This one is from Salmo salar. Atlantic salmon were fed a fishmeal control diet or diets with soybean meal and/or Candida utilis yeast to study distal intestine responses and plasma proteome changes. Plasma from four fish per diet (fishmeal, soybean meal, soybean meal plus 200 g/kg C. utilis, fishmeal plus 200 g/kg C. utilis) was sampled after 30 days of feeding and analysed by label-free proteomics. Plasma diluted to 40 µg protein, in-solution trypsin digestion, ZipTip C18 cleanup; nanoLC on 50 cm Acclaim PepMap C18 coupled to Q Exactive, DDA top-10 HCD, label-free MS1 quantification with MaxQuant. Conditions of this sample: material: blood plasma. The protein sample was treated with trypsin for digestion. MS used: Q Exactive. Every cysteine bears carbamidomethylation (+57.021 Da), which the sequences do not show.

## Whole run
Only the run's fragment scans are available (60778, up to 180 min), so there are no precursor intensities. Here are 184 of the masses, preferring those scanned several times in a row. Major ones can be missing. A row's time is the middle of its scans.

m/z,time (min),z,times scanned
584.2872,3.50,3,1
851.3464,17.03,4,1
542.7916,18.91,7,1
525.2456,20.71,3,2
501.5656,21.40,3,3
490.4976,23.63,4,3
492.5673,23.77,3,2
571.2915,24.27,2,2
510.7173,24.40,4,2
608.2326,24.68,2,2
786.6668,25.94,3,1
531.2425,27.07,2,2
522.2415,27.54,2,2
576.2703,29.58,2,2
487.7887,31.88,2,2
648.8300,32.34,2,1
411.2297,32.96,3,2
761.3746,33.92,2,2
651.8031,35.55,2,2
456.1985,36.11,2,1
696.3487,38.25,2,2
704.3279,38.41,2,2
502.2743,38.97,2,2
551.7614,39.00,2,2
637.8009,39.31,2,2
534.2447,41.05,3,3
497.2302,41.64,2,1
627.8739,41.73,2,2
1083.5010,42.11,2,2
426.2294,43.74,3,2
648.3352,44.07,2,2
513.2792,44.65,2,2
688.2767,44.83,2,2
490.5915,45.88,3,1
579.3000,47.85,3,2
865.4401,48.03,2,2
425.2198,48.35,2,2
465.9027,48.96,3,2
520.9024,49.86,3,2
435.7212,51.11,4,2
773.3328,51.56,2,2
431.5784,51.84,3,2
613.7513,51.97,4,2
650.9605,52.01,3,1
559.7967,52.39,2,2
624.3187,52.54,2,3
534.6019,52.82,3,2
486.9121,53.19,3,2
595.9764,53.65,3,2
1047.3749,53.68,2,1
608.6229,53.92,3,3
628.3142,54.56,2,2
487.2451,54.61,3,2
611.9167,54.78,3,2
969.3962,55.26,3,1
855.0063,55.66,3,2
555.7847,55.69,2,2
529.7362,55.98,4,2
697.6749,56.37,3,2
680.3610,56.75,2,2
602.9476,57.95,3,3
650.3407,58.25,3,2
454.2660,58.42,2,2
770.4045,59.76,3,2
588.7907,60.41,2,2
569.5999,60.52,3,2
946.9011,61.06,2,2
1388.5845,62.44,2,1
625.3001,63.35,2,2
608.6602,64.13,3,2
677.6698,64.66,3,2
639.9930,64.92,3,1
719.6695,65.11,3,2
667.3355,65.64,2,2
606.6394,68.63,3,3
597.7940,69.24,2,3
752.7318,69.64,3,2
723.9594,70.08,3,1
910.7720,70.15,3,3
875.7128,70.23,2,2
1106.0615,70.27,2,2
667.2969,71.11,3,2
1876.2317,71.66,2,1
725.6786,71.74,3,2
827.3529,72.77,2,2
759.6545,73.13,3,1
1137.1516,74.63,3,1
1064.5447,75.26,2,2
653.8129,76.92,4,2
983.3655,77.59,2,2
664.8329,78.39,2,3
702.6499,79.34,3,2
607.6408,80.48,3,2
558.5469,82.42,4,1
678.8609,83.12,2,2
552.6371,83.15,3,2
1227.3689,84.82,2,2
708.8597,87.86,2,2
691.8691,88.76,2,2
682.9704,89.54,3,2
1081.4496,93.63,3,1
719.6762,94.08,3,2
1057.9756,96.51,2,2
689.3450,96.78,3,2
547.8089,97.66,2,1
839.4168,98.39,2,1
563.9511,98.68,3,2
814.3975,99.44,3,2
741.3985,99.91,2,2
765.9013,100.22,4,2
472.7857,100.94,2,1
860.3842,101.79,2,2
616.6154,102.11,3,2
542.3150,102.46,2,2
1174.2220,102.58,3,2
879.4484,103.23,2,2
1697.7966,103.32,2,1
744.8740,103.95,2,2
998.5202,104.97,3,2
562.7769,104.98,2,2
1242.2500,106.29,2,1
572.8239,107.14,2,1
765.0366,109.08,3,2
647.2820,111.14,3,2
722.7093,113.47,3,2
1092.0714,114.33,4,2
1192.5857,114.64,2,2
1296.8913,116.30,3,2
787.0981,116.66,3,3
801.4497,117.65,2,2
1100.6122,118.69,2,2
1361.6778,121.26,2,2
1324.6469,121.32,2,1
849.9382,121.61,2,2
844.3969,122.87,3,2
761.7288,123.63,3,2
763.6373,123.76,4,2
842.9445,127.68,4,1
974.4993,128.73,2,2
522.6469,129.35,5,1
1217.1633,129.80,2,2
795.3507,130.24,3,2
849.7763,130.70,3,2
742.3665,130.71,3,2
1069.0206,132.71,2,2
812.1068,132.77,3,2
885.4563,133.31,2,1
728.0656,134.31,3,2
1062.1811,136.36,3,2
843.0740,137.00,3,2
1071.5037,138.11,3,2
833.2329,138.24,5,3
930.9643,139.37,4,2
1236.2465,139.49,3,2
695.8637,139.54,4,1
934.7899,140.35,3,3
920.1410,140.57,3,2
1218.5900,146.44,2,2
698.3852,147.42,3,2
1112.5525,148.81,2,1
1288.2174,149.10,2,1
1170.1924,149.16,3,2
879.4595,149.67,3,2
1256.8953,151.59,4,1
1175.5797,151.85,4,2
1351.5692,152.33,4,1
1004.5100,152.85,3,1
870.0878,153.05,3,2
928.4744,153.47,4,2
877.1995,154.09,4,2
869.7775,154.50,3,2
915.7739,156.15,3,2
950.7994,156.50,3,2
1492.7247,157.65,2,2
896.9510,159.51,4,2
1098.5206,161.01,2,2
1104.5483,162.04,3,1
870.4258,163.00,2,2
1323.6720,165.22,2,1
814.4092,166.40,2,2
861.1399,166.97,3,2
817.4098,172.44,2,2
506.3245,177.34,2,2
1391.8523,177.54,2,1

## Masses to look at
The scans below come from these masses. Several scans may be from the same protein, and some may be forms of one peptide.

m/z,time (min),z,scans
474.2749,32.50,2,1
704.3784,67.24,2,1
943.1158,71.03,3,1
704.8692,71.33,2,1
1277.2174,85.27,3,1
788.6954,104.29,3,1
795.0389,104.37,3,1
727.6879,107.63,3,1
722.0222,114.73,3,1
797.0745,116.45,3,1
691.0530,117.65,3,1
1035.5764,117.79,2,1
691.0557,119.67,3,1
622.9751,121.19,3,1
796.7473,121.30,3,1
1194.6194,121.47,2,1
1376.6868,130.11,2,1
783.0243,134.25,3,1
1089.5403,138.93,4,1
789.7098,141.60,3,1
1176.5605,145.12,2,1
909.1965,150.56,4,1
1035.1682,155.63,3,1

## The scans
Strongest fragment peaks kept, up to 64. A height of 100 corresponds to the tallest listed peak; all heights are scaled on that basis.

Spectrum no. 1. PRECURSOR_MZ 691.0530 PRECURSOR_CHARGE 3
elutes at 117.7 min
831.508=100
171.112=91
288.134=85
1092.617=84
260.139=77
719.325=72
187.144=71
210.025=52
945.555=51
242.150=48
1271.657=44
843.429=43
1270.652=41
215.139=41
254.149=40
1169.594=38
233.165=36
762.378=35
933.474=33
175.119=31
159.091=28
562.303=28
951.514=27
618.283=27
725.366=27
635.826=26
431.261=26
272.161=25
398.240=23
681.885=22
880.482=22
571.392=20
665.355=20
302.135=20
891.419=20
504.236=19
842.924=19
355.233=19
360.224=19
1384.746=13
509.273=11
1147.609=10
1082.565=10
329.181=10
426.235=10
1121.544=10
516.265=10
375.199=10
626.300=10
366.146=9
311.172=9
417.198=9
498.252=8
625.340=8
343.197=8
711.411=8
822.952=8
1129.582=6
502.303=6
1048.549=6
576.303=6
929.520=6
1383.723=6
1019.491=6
Peptide: AVALLEGGIVTLTLTNEGNGK picked at isotope +1
Confidence: 99%
Protein: Apolipoprotein B-100 (LOC106571178, A0A1S3M854)
Ion assignments: 171.112: b2 | 242.150: b3 | 355.233: b4 | 375.199: y4 | 504.236: y5 | 618.283: y6 | 711.411: b8 | 719.325: y7 | 933.474: y9 | 1129.582: y11-H2O | 1147.609: y11

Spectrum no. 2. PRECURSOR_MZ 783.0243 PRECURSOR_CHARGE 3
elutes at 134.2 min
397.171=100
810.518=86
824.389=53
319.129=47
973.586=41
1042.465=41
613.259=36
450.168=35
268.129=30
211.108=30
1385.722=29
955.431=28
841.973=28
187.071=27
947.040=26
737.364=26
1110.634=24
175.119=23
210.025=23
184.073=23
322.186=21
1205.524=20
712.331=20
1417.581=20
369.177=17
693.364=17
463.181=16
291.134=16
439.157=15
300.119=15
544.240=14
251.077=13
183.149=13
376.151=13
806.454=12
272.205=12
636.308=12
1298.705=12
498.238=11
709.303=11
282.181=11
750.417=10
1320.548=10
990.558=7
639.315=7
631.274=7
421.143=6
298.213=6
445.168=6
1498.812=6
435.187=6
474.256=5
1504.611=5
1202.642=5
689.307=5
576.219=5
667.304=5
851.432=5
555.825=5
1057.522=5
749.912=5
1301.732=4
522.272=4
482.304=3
Peptide: LN[Ammonia-loss]GEFSVISPDYSMSTNAEFR
Confidence: 70%
Also possible: something else, 30%
Protein: Apolipoprotein B-100 (LOC106571178, A0A1S3M854), if the peptide is right
Ion assignments: 175.119: y1 | 187.071: internal-GE | 211.108: b2 | 268.129: b3 | 300.119: internal-SPD | 322.186: y2 | 369.177: y6^2 | 376.151: internal-PDY | 397.171: b4 | 463.181: internal-SPDY | 522.272: y4 | 544.240: b5 | 613.259: b6-H2O | 631.274: b6 | 636.308: y5 | 709.303: y12^2 | 712.331: b7-H2O | 737.364: y6 | 824.389: y7 | 955.431: y8 | 1042.465: y9 | 1205.524: y10 | 1320.548: y11 | 1417.581: y12 | 1504.611: y13

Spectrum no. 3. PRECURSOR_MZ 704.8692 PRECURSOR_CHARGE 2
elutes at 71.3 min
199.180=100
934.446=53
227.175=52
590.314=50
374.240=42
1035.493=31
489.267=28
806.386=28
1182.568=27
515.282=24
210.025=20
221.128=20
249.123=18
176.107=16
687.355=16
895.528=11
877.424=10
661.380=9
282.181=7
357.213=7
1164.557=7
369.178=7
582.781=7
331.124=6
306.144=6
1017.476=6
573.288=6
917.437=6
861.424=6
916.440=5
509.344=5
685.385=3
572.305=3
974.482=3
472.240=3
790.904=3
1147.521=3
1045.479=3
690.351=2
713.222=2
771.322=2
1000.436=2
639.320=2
Peptide: LIFTGATDTN[Deamidated]NLK
Confidence: 85%
Also possible: LIFTGATDTNN[Deamidated]LK, 15%
These differ only in where the modification sits.
Protein: Apolipoprotein B-100 (LOC106571178, A0A1S3M854)
Ion assignments (top candidate): 199.180: a2 | 221.128: internal-FT-CO | 227.175: b2 | 249.123: internal-FT | 306.144: internal-FTG | 331.124: internal-TN[Deamidated]N | 357.213: y3-NH3 | 374.240: b3 | 472.240: y4-NH3 | 489.267: y4 | 572.305: y5-H2O | 573.288: y5-NH3 | 582.781: y11-H2O^2 | 590.314: y5 | 639.320: y12-H2O^2 | 806.386: y7 | 877.424: y8 | 916.440: y9-H2O | 917.437: y9-H2O 13C | 934.446: y9 | 1035.493: b10 | 1164.557: y11-H2O | 1182.568: y11

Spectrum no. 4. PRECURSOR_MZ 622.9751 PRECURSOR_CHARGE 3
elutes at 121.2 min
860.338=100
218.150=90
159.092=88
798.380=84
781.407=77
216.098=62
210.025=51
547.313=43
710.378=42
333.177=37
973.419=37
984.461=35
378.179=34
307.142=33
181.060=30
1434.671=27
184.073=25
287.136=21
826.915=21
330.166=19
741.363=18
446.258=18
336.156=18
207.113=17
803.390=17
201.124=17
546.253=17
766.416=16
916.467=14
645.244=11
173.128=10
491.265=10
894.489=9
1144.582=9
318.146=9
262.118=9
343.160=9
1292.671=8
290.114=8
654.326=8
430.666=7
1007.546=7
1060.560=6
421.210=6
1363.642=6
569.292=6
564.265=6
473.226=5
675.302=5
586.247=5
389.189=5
Peptide: SQATSTFDLLAYTLDAK and a sodium ion in place of a proton (+21.982 Da), position not fixed by the fragments
Confidence: 90%
Protein: Apolipoprotein B-100 (LOC106571178, A0A1S3M854)
Ion assignments: 201.124: y2-NH3 | 216.098: b2 | 218.150: y2 | 287.136: b3 | 318.146: internal-STF-H2O | 330.166: internal-TLD | 333.177: y3 | 336.156: internal-STF | 446.258: y4 | 547.313: y5 | 710.378: y6 | 781.407: y7 | 860.338: b8 | 894.489: y8 | 973.419: b9 | 1144.582: y10

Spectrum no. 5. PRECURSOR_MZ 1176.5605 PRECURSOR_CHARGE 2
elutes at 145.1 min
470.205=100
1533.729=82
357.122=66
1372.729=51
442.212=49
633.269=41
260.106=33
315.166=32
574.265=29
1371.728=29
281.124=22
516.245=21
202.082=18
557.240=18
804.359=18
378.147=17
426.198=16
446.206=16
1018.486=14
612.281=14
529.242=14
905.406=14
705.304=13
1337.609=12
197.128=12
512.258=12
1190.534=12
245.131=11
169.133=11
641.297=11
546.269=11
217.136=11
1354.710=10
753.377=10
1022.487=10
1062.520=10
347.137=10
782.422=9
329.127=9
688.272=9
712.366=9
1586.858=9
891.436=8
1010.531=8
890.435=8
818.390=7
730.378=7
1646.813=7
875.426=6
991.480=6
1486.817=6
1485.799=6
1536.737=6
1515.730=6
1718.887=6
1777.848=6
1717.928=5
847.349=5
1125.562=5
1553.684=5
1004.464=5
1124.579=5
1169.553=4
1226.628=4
Peptide: MQSNIMIPVFGDLTYEFSMK picked at isotope +1
Confidence: 99%
Protein: Apolipoprotein B-100 (LOC106571178, A0A1S3M854)
Ion assignments: 260.106: b2 | 315.166: internal-SNI | 329.127: b3-H2O | 347.137: b3 | 446.206: internal-SNIM | 512.258: y4 | 516.245: internal-PVFGD | 546.269: a5 | 557.240: b5-NH3 | 574.265: b5 | 641.297: y5 | 688.272: b6-NH3 | 705.304: b6 | 804.359: y6 | 818.390: b7 | 905.406: y7 | 1018.486: y8 | 1190.534: y10 | 1337.609: y11 | 1515.730: y13-H2O | 1533.729: y13 | 1646.813: y14 | 1777.848: y15

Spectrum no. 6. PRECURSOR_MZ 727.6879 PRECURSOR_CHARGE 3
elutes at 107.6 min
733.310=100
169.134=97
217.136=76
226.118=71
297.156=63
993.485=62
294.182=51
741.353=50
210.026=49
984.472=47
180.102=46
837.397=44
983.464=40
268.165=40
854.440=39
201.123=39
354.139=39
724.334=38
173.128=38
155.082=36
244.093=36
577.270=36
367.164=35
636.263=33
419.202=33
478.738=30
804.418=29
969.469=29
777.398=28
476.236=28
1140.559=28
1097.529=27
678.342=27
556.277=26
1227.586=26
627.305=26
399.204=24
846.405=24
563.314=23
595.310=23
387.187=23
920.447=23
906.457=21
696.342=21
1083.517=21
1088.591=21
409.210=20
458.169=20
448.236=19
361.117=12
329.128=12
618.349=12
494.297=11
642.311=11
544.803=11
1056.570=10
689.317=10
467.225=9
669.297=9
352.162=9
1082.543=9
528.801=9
Peptide: IM[Oxidation]PHVNEFVNELNAFDFK picked at isotope +1
Confidence: 80%
Also possible: IMPH[Oxidation]VNEFVNELNAFDFK picked at isotope +1, 10%; IMP[Oxidation]HVNEFVNELNAFDFK picked at isotope +1, 5%
These differ only in where the modification sits.
Protein: Apolipoprotein B-100 (LOC106571178, A0A1S3M854)
Ion assignments (top candidate): 294.182: y2 | 409.210: y3 | 419.202: b7^2 | 556.277: y4 | 577.270: internal-PHVNE | 627.305: y5 | 724.334: y6-NH3 | 741.353: y6 | 837.397: b7 | 854.440: y7 | 983.464: y8 | 984.472: b8 | 1083.517: b9 | 1097.529: y9

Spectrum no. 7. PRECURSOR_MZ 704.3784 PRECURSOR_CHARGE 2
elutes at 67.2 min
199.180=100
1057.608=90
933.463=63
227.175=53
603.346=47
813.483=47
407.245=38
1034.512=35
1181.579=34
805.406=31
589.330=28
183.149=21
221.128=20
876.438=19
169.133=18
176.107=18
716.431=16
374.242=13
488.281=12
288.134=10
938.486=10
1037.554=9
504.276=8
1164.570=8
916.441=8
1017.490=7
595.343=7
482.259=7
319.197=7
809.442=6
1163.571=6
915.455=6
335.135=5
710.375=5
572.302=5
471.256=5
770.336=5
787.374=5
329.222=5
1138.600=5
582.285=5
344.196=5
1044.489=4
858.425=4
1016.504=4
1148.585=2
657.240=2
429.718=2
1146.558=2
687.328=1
Compared with scan 3, this peptide measures about 0.98 Da lighter. The peaks in common include that scan's b2 and b3. Moved by the same mass: that scan's b10 to 1034.512, y4 to 488.281, y5 to 589.330, y7 to 805.406, y8 to 876.438.
Peptide: LIFTGATDTNNLK
Confidence: 99%
Protein: Apolipoprotein B-100 (LOC106571178, A0A1S3M854)
Ion assignments: 199.180: a2 | 227.175: b2 | 374.242: b3 | 429.718: y8-H2O^2 | 471.256: y4-NH3 | 488.281: y4 | 572.302: y5-NH3 | 582.285: y11-H2O^2 | 589.330: y5 | 603.346: b6 | 687.328: y6-NH3 | 805.406: y7 | 858.425: y8-H2O | 876.438: y8 | 915.455: y9-H2O | 916.441: y9-NH3 | 933.463: y9 | 1016.504: b10-H2O | 1017.490: b10-NH3 | 1034.512: b10 | 1163.571: y11-H2O | 1164.570: y11-H2O 13C | 1181.579: y11

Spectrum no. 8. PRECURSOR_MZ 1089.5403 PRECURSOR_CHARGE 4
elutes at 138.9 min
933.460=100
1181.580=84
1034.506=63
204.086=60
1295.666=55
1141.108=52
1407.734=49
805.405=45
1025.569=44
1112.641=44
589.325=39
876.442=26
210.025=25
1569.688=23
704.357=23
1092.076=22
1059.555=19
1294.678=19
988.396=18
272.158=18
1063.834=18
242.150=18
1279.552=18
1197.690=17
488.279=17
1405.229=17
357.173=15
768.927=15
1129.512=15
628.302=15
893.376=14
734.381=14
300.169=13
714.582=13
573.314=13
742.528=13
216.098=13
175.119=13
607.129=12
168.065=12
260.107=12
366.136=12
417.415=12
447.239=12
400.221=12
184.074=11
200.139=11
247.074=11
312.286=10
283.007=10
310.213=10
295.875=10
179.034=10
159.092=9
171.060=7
Peptide: SAIQDYSDEGTQKYDMQIVMSLNTVKLIFTGATDTNNLK picked at isotope +2
Confidence: 75%
Also possible: SAIQDYSDEGTQKYDMQIVMSLN[Deamidated]TVKLIFTGATDTNNLK picked at isotope +1, 10%; something else, 15%
A deamidated peptide is hard to tell from a heavier isotope of the unmodified one.
Protein: Apolipoprotein B-100 (LOC106571178, A0A1S3M854)
Ion assignments (top candidate): 216.098: internal-NT | 242.150: internal-IQ | 247.074: internal-DM | 260.107: internal-MQ | 272.158: b3 | 400.221: b4 | 488.279: y4 | 589.325: y5 | 704.357: y6 | 805.405: y7 | 876.442: y8 | 933.460: y9 | 1025.569: y19^2 | 1034.506: y10 | 1181.580: y11 | 1294.678: y12 | 1407.734: y13 | 1569.688: b14-NH3

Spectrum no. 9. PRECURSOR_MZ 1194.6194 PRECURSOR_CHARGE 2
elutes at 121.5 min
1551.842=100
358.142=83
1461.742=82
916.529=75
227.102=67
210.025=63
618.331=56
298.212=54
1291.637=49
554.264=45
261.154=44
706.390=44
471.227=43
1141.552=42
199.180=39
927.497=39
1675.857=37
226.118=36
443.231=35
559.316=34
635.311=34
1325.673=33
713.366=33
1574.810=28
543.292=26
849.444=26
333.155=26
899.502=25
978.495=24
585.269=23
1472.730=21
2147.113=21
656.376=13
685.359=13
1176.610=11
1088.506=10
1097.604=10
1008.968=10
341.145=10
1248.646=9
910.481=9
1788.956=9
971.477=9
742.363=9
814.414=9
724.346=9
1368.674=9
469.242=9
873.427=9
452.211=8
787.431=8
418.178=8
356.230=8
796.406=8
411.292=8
Peptide: KNPEMITIGIDMEPIFNAINK
Confidence: 99%
Protein: Apolipoprotein B-100 (LOC106571178, A0A1S3M854)
Ion assignments: 226.118: b2-NH3 | 227.102: internal-PE | 261.154: y2 | 333.155: internal-FNA | 341.145: internal-NPE | 356.230: y3-H2O | 358.142: internal-PEM | 452.211: b4-NH3 | 469.242: b4 | 471.227: internal-PEMI | 543.292: internal-PIFNA | 559.316: y5 | 656.376: internal-PIFNAI | 685.359: internal-PEMITI | 706.390: y6 | 713.366: b6 | 796.406: b7-H2O | 814.414: b7 | 899.502: y8-NH3 | 916.529: y8 | 927.497: b8 | 1097.604: b10 | 1176.610: y10 | 1291.637: y11 | 1461.742: y13 | 1788.956: y16

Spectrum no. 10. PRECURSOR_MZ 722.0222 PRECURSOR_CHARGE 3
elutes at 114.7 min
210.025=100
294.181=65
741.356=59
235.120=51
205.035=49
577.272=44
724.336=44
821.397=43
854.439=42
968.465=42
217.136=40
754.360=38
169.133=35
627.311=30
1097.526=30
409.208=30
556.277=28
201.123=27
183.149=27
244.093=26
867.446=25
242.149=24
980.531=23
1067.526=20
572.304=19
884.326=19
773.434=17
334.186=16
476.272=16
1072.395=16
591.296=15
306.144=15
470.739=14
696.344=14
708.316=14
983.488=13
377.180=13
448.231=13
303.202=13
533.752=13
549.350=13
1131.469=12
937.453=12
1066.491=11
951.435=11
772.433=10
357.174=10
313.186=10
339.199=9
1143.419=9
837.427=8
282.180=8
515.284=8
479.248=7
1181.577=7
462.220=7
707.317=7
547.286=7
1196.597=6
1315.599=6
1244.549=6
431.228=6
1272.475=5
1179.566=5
Peptide: IMPHVNEFVNELNAFDFK
Confidence: 99%
Protein: Apolipoprotein B-100 (LOC106571178, A0A1S3M854)
Ion assignments: 217.136: a2 | 294.181: y2 | 334.186: internal-PHV | 357.174: internal-NEL | 409.208: y3 | 448.231: internal-PHVN | 479.248: b4 | 556.277: y4 | 577.272: internal-PHVNE | 591.296: b10^2 | 627.311: y5 | 724.336: y6-NH3 | 741.356: y6 | 821.397: b7 | 854.439: y7 | 951.435: b8-NH3 | 968.465: b8 | 983.488: y8 | 1067.526: b9 | 1097.526: y9 | 1179.566: y10-NH3 | 1181.577: b10 | 1196.597: y10

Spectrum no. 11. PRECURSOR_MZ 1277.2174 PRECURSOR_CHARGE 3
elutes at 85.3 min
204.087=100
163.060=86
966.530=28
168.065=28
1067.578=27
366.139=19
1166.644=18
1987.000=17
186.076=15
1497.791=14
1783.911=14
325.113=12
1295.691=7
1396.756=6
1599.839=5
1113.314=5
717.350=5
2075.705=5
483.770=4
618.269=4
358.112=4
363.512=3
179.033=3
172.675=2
Peptide: NATTTEVTPEFYAVLK carrying about 2044 Da of N-glycan of unsettled composition, taking the precursor as the M+2 isotope peak
Confidence: 90%
Protein: Apolipoprotein B-100 (LOC106571178, A0A1S3M854)
Ion assignments: 168.065: HexNAc-2H2O | 186.076: HexNAc-H2O | 204.087: HexNAc | 366.139: HexHexNAc | 483.770: y8^2 | 618.269: b6 | 717.350: b7 | 966.530: y8 | 1067.578: y9 | 1166.644: y10 | 1295.691: y11 | 1396.756: y12 | 1497.791: y13 | 1783.911: Y0 | 1987.000: Y1

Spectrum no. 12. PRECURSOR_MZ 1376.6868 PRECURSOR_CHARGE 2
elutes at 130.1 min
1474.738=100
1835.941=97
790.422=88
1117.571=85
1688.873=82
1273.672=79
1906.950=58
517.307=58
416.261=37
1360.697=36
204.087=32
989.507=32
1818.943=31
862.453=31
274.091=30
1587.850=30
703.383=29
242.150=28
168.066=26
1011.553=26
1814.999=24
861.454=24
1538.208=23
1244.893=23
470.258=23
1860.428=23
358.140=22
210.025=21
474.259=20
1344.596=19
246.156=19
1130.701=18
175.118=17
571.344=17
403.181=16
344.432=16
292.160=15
Peptide: IDLQNDFAFTLNSGVQQASWTGLAR
Confidence: 99%
Protein: Apolipoprotein B-100 (LOC106571178, A0A1S3M854)
Ion assignments: 175.118: y1 | 242.150: internal-LQ | 246.156: y2 | 416.261: y4 | 470.258: b4 | 517.307: y5 | 703.383: y6 | 790.422: y7 | 861.454: y8 | 989.507: y9 | 1117.571: y10 | 1273.672: y12 | 1360.697: y13 | 1474.738: y14 | 1688.873: y16 | 1835.941: y17 | 1906.950: y18

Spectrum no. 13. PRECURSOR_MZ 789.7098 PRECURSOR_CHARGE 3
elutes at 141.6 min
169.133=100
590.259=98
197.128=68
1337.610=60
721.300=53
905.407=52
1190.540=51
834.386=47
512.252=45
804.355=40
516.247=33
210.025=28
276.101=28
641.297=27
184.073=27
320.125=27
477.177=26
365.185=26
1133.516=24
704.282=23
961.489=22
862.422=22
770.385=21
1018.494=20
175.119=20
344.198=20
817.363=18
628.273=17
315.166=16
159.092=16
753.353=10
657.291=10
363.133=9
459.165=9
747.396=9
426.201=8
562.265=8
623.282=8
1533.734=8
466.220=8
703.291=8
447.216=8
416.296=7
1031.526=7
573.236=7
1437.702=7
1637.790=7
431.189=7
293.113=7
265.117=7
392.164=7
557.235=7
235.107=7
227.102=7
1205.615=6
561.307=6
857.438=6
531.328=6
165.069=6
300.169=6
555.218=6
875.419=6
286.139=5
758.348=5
Peptide: M[Oxidation]QSNIMIPVFGDLTYEFSMK
Confidence: 99%
Protein: Apolipoprotein B-100 (LOC106571178, A0A1S3M854)
Ion assignments: 169.133: internal-PV-CO | 197.128: internal-PV | 235.107: internal-FS | 265.117: internal-TY | 276.101: b2 | 286.139: internal-GDL | 293.113: internal-YE | 315.166: internal-SNI | 320.125: internal-FGD | 344.198: internal-PVF | 363.133: b3 | 365.185: y3 | 459.165: b4-H2O | 477.177: b4 | 512.252: y4 | 516.247: internal-PVFGD | 562.265: a5 | 573.236: b5-NH3 | 590.259: b5 | 623.282: y5-H2O | 641.297: y5 | 703.291: b6-H2O | 704.282: b6-NH3 | 721.300: b6 | 770.385: b7-CH4SO | 804.355: y6 | 817.363: b7-NH3 | 834.386: b7 | 905.407: y7 | 1018.494: y8 | 1133.516: y9 | 1190.540: y10 | 1337.610: y11 | 1533.734: y13

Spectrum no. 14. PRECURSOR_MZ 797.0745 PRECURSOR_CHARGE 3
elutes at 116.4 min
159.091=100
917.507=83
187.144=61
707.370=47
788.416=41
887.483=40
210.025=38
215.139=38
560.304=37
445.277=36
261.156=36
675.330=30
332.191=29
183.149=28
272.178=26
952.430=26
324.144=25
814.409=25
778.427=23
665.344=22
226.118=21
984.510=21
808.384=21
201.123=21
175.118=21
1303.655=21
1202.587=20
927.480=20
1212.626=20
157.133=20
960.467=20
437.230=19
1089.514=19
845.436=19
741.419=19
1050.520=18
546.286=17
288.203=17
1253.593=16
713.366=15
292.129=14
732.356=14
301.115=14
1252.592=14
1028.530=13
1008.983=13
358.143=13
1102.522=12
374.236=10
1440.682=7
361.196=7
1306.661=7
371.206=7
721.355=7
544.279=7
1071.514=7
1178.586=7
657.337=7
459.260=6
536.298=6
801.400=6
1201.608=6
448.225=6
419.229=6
Relative to scan 9, this peptide measures about 0.98 Da heavier. The peaks in common include that scan's b6, b7, b8 and y2. Shifted by that mass: that scan's y5 to 560.304, y6 to 707.370, y8 to 917.507.
Peptide: KNPEMITIGIDMEPIFN[Deamidated]AINK
Confidence: 99%
Protein: Apolipoprotein B-100 (LOC106571178, A0A1S3M854)
Ion assignments: 226.118: b2-NH3 | 261.156: y2 | 292.129: b5-NH3^2 | 358.143: internal-PEM | 374.236: y3 | 445.277: y4 | 459.260: y8^2 | 544.279: internal-PIFN[Deamidated]A | 560.304: y5 | 707.370: y6 | 713.366: b6 | 788.416: y14^2 | 814.409: b7 | 917.507: y8 | 927.480: b8 | 984.510: b9 | 1028.530: y9-H2O | 1212.626: b11

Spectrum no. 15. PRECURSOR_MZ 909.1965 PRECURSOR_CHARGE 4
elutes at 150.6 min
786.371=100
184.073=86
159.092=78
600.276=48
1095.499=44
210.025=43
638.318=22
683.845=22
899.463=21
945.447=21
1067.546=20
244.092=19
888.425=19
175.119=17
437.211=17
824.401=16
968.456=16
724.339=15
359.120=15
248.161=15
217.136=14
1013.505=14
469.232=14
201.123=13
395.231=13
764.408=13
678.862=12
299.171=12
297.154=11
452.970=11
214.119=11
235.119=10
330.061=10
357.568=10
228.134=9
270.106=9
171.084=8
Peptide: IMPHVNEFVNELNAFDFKQMVDNISVYFDR picked at isotope +2
Confidence: 80%
Also possible: something else, 20%
Protein: Apolipoprotein B-100 (LOC106571178, A0A1S3M854), if the peptide is right
Ion assignments: 175.119: y1 | 217.136: a2 | 299.171: internal-LNA | 437.211: y3 | 600.276: y4 | 724.339: internal-PHVNEF | 786.371: y6 | 899.463: y7 | 968.456: b8 | 1013.505: y8 | 1067.546: b9

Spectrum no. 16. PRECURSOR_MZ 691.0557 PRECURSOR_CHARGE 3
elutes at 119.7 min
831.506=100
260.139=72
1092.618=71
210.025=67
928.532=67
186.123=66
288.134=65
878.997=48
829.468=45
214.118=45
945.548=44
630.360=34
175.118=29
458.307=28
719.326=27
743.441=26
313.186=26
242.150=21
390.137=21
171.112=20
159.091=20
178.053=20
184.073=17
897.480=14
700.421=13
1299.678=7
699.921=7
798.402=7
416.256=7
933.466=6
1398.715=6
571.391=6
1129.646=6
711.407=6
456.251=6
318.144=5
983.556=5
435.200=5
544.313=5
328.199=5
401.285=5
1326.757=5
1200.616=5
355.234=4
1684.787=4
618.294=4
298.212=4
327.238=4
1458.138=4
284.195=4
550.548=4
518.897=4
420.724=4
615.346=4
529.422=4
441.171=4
Peptide: AVALLEGGIVTLTLTNEGNGK picked at isotope +1
Confidence: 65%
Also possible: something else, 35%
Protein: Apolipoprotein B-100 (LOC106571178, A0A1S3M854), if the peptide is right
Ion assignments: 171.112: b2 | 186.123: y2-H2O | 242.150: b3 | 327.238: a4 | 355.234: b4 | 618.294: y6 | 711.407: b8 | 719.326: y7 | 933.466: y9

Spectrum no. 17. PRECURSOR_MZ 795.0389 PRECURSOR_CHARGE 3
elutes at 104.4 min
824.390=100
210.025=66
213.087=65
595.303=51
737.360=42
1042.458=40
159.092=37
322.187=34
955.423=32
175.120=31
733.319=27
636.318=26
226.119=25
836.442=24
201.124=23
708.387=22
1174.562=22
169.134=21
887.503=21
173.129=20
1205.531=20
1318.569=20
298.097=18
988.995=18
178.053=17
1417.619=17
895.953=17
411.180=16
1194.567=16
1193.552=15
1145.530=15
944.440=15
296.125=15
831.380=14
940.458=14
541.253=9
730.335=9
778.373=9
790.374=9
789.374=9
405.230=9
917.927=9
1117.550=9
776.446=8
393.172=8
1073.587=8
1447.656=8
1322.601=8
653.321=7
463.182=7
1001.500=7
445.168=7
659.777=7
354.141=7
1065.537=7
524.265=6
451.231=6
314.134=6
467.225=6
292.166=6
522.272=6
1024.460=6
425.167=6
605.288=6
Peptide: LNGEFSVISP[Oxidation]DYSMSTNAEFR picked at isotope +3
Confidence: 90%
Protein: Apolipoprotein B-100 (LOC106571178, A0A1S3M854)
Ion assignments: 175.120: y1 | 226.119: y3^2 | 322.187: y2 | 451.231: y3 | 522.272: y4 | 636.318: y5 | 730.335: b7-NH3 | 737.360: y6 | 824.390: y7 | 955.423: y8 | 1024.460: y9-H2O | 1042.458: y9 | 1205.531: y10

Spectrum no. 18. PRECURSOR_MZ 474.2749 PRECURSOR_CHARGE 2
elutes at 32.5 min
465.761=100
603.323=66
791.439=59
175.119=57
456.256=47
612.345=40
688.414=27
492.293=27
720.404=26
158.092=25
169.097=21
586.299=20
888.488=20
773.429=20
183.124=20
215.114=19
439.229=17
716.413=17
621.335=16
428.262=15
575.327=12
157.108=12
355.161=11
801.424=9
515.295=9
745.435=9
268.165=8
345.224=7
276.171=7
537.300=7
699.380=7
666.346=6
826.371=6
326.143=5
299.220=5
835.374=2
Peptide: RAVEFIGR
Confidence: 99%
Protein: Apolipoprotein B-100 (LOC106571178, A0A1S3M854)
Ion assignments: 157.108: y1-H2O | 158.092: y1-NH3 | 175.119: y1 | 215.114: y2-NH3 | 299.220: a3 | 345.224: y3 | 428.262: a4 | 439.229: b4-NH3 | 456.256: b4 | 465.761: prec-NH3^2 | 492.293: y4 | 575.327: a5 | 586.299: b5-NH3 | 603.323: b5 | 621.335: y5 | 688.414: a6 | 699.380: b6-NH3 | 716.413: b6 | 720.404: y6 | 745.435: a7 | 773.429: b7 | 791.439: y7

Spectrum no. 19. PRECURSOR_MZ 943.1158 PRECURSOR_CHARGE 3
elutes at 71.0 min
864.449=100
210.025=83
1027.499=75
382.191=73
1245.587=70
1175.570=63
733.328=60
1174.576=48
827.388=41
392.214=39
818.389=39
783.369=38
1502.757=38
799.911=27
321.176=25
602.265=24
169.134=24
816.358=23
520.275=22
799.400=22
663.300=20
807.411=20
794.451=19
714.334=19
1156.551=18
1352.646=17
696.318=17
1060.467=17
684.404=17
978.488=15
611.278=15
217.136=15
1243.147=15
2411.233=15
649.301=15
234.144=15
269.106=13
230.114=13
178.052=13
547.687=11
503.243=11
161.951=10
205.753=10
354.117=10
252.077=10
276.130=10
Peptide: IMHTEFSVDHQGTVAFYGTSVQASSK
Confidence: 90%
Protein: Apolipoprotein B-100 (LOC106571178, A0A1S3M854)
Ion assignments: 217.136: a2 | 234.144: y2 | 269.106: internal-MH | 321.176: y3 | 382.191: b3 | 392.214: y4 | 503.243: y5-NH3 | 520.275: y5 | 663.300: b11^2 | 733.328: b13-H2O^2 | 783.369: b14-NH3^2 | 807.411: y8 | 818.389: b15-H2O^2 | 827.388: b15^2 | 864.449: y9 | 1027.499: y10 | 1060.467: b9 | 1156.551: y11-H2O | 1174.576: y11 | 1175.570: y11 13C | 1245.587: y12 | 1502.757: y15

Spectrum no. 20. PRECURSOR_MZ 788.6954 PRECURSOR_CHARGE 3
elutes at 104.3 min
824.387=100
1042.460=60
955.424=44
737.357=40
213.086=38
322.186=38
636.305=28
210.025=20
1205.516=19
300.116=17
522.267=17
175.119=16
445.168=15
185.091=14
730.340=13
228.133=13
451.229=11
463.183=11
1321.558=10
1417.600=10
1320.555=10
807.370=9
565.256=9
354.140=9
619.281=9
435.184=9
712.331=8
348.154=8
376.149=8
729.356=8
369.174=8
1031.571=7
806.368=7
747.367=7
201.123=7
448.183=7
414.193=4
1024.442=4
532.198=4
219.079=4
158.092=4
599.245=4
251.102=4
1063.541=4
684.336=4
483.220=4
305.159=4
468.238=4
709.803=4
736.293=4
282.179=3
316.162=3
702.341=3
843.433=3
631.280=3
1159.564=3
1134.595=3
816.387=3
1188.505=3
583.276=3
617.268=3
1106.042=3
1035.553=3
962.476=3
Peptide: LNGEFSVISPDYSMSTNAEFR
Confidence: 99%
Protein: Apolipoprotein B-100 (LOC106571178, A0A1S3M854)
Ion assignments: 158.092: y1-NH3 | 175.119: y1 | 185.091: internal-SP | 201.123: internal-IS | 213.086: internal-PD | 219.079: internal-SM | 228.133: b2 | 251.102: internal-YS | 300.116: internal-SPD | 305.159: y2-NH3 | 322.186: y2 | 348.154: internal-AEF | 376.149: internal-PDY | 414.193: b4 | 448.183: internal-NGEF | 451.229: y3 | 463.183: internal-SPDY | 522.267: y4 | 619.281: y5-NH3 | 631.280: b6-NH3 | 636.305: y5 | 729.356: b7-H2O | 730.340: b7-NH3 | 737.357: y6 | 747.367: b7 | 806.368: y7-H2O | 807.370: y7-NH3 | 824.387: y7 | 843.433: b8-NH3 | 955.424: y8 | 1024.442: y9-H2O | 1042.460: y9 | 1159.564: b11 | 1188.505: y10-NH3 | 1205.516: y10 | 1320.555: y11 | 1321.558: y11 13C | 1417.600: y12

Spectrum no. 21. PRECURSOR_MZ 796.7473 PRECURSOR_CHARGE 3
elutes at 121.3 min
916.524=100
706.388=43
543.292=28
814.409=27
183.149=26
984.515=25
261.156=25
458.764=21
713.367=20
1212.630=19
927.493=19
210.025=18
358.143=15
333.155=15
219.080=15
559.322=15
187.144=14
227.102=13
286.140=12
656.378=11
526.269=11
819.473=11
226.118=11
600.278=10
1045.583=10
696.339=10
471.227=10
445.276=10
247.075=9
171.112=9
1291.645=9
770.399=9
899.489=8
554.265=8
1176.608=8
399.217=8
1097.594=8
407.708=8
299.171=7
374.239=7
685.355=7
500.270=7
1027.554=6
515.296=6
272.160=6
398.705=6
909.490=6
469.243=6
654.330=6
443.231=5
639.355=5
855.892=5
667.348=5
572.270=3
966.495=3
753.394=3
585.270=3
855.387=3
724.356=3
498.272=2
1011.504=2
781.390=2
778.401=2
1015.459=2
Same neutral mass as scan 9, in a different charge state and at about the same time. Shared peaks include scan 9's b8, b10, y2, y5, y6, y8, y10 and y11.
Peptide: KNPEMITIGIDMEPIFNAINK
Confidence: 99%
Protein: Apolipoprotein B-100 (LOC106571178, A0A1S3M854)
Ion assignments: 171.112: internal-IG | 219.080: internal-DM-CO | 226.118: b2-NH3 | 227.102: internal-PE | 247.075: internal-DM | 261.156: y2 | 272.160: internal-TIG | 286.140: internal-GID | 299.171: internal-NAI | 333.155: internal-FNA | 358.143: internal-PEM | 374.239: y3 | 398.705: b7-H2O^2 | 407.708: b7^2 | 445.276: y4 | 458.764: y8^2 | 469.243: b4 | 471.227: internal-PEMI | 543.292: internal-PIFNA | 559.322: y5 | 600.278: b5 | 656.378: internal-PIFNAI | 685.355: internal-PEMITI | 696.339: b6-NH3 | 706.388: y6 | 713.367: b6 | 814.409: b7 | 819.473: y7 | 899.489: y8-NH3 | 909.490: b8-H2O | 916.524: y8 | 927.493: b8 | 966.495: b9-H2O | 984.515: b9 | 1027.554: y9-H2O | 1045.583: y9 | 1097.594: b10 | 1176.608: y10 | 1212.630: b11 | 1291.645: y11

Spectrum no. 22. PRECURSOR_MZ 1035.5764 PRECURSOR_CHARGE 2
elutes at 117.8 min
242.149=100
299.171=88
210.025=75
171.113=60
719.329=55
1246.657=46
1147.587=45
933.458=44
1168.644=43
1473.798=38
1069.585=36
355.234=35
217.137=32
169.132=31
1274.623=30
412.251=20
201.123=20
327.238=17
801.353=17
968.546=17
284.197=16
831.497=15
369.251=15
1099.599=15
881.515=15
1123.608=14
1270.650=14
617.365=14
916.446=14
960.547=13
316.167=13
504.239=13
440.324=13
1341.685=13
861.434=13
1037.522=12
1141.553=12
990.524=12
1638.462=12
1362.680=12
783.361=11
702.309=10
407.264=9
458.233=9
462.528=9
Peptide: AVALLEGGIVTLTLTNEGNGK
Confidence: 90%
Protein: Apolipoprotein B-100 (LOC106571178, A0A1S3M854)
Ion assignments: 171.113: b2 | 242.149: b3 | 284.197: internal-VAL | 327.238: a4 | 355.234: b4 | 504.239: y5 | 702.309: y7-NH3 | 719.329: y7 | 916.446: y9-NH3 | 933.458: y9 | 1147.587: y11 | 1246.657: y12 | 1473.798: y15

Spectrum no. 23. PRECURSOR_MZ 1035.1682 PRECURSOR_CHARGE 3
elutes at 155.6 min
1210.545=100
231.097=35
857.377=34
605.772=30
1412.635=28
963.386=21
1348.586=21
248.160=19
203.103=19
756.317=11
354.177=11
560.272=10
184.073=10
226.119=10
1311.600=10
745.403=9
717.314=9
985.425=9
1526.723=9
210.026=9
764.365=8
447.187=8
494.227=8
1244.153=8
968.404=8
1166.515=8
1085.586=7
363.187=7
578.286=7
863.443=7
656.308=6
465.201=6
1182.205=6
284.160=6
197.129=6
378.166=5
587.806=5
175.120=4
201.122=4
Peptide: TEFSLWEDTGLSVLLTTPQQTFDMDTK
Confidence: 99%
Protein: Apolipoprotein B-100 (LOC106571178, A0A1S3M854)
Ion assignments: 201.122: internal-SL | 203.103: a2 | 226.119: internal-PQ | 231.097: b2 | 248.160: y2 | 354.177: internal-PQQ | 363.187: y3 | 378.166: b3 | 447.187: b4-H2O | 465.201: b4 | 494.227: y4 | 560.272: b5-H2O | 578.286: b5 | 605.772: y10^2 | 656.308: y11^2 | 756.317: y6 | 764.365: b6 | 857.377: y7 | 968.404: y8-NH3 | 985.425: y8 | 1166.515: b10 | 1210.545: y10 | 1311.600: y11 | 1348.586: b12-H2O | 1412.635: y12

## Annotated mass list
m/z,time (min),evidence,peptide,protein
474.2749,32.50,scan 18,RAVEFIGR,Apolipoprotein B-100 (A0A1S3M854)
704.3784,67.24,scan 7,LIFTGATDTNNLK,Apolipoprotein B-100 (A0A1S3M854)
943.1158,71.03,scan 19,IMHTEFSVDHQGTVAFYGTSVQASSK,Apolipoprotein B-100 (A0A1S3M854)
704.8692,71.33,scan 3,LIFTGATDTN[Deamidated]NLK (site uncertain),Apolipoprotein B-100 (A0A1S3M854)
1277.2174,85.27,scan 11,"NATTTEVTPEFYAVLK, glycosylated (about 2044 Da of glycan, composition uncertain), taking the precursor as the M+2 isotope peak",Apolipoprotein B-100 (A0A1S3M854)
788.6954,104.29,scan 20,LNGEFSVISPDYSMSTNAEFR,Apolipoprotein B-100 (A0A1S3M854)
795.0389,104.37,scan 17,LNGEFSVISP[Oxidation]DYSMSTNAEFR picked at isotope +3,Apolipoprotein B-100 (A0A1S3M854)
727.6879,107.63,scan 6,IM[Oxidation]PHVNEFVNELNAFDFK picked at isotope +1 (site uncertain),Apolipoprotein B-100 (A0A1S3M854)
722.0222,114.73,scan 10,IMPHVNEFVNELNAFDFK,Apolipoprotein B-100 (A0A1S3M854)
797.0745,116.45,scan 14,KNPEMITIGIDMEPIFN[Deamidated]AINK,Apolipoprotein B-100 (A0A1S3M854)
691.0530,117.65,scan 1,AVALLEGGIVTLTLTNEGNGK picked at isotope +1,Apolipoprotein B-100 (A0A1S3M854)
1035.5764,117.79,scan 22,AVALLEGGIVTLTLTNEGNGK,Apolipoprotein B-100 (A0A1S3M854)
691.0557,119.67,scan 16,AVALLEGGIVTLTLTNEGNGK picked at isotope +1 (uncertain),"Apolipoprotein B-100 (A0A1S3M854), if the peptide is right"
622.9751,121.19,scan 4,"SQATSTFDLLAYTLDAK and a sodium ion in place of a proton (+21.982 Da), position not fixed by the fragments",Apolipoprotein B-100 (A0A1S3M854)
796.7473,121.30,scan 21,KNPEMITIGIDMEPIFNAINK,Apolipoprotein B-100 (A0A1S3M854)
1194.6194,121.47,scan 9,KNPEMITIGIDMEPIFNAINK,Apolipoprotein B-100 (A0A1S3M854)
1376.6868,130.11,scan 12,IDLQNDFAFTLNSGVQQASWTGLAR,Apolipoprotein B-100 (A0A1S3M854)
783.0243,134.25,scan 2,LN[Ammonia-loss]GEFSVISPDYSMSTNAEFR (uncertain),"Apolipoprotein B-100 (A0A1S3M854), if the peptide is right"
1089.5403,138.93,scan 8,SAIQDYSDEGTQKYDMQIVMSLNTVKLIFTGATDTNNLK picked at isotope +2 (uncertain),Apolipoprotein B-100 (A0A1S3M854)
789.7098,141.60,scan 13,M[Oxidation]QSNIMIPVFGDLTYEFSMK,Apolipoprotein B-100 (A0A1S3M854)
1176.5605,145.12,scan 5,MQSNIMIPVFGDLTYEFSMK picked at isotope +1,Apolipoprotein B-100 (A0A1S3M854)
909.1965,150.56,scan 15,IMPHVNEFVNELNAFDFKQMVDNISVYFDR picked at isotope +2 (uncertain),"Apolipoprotein B-100 (A0A1S3M854), if the peptide is right"
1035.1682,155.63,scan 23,TEFSLWEDTGLSVLLTTPQQTFDMDTK,Apolipoprotein B-100 (A0A1S3M854)

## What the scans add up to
- Scans 1, 3, 4, 5, 6, 7, 8, 9, 10, 11, 12, 13, 14, 17, 18, 19, 20, 21, 22 and 23: 13 peptides of Apolipoprotein B-100 (LOC106571178, A0A1S3M854). These scans cover residues 2198-2215, 2260-2313, 2332-2357, 2412-2471, 2570-2594, 2637-2671, 2676-2696 and 2789-2808 of its 3313 residues. Scans 2, 15 and 16 may belong here too.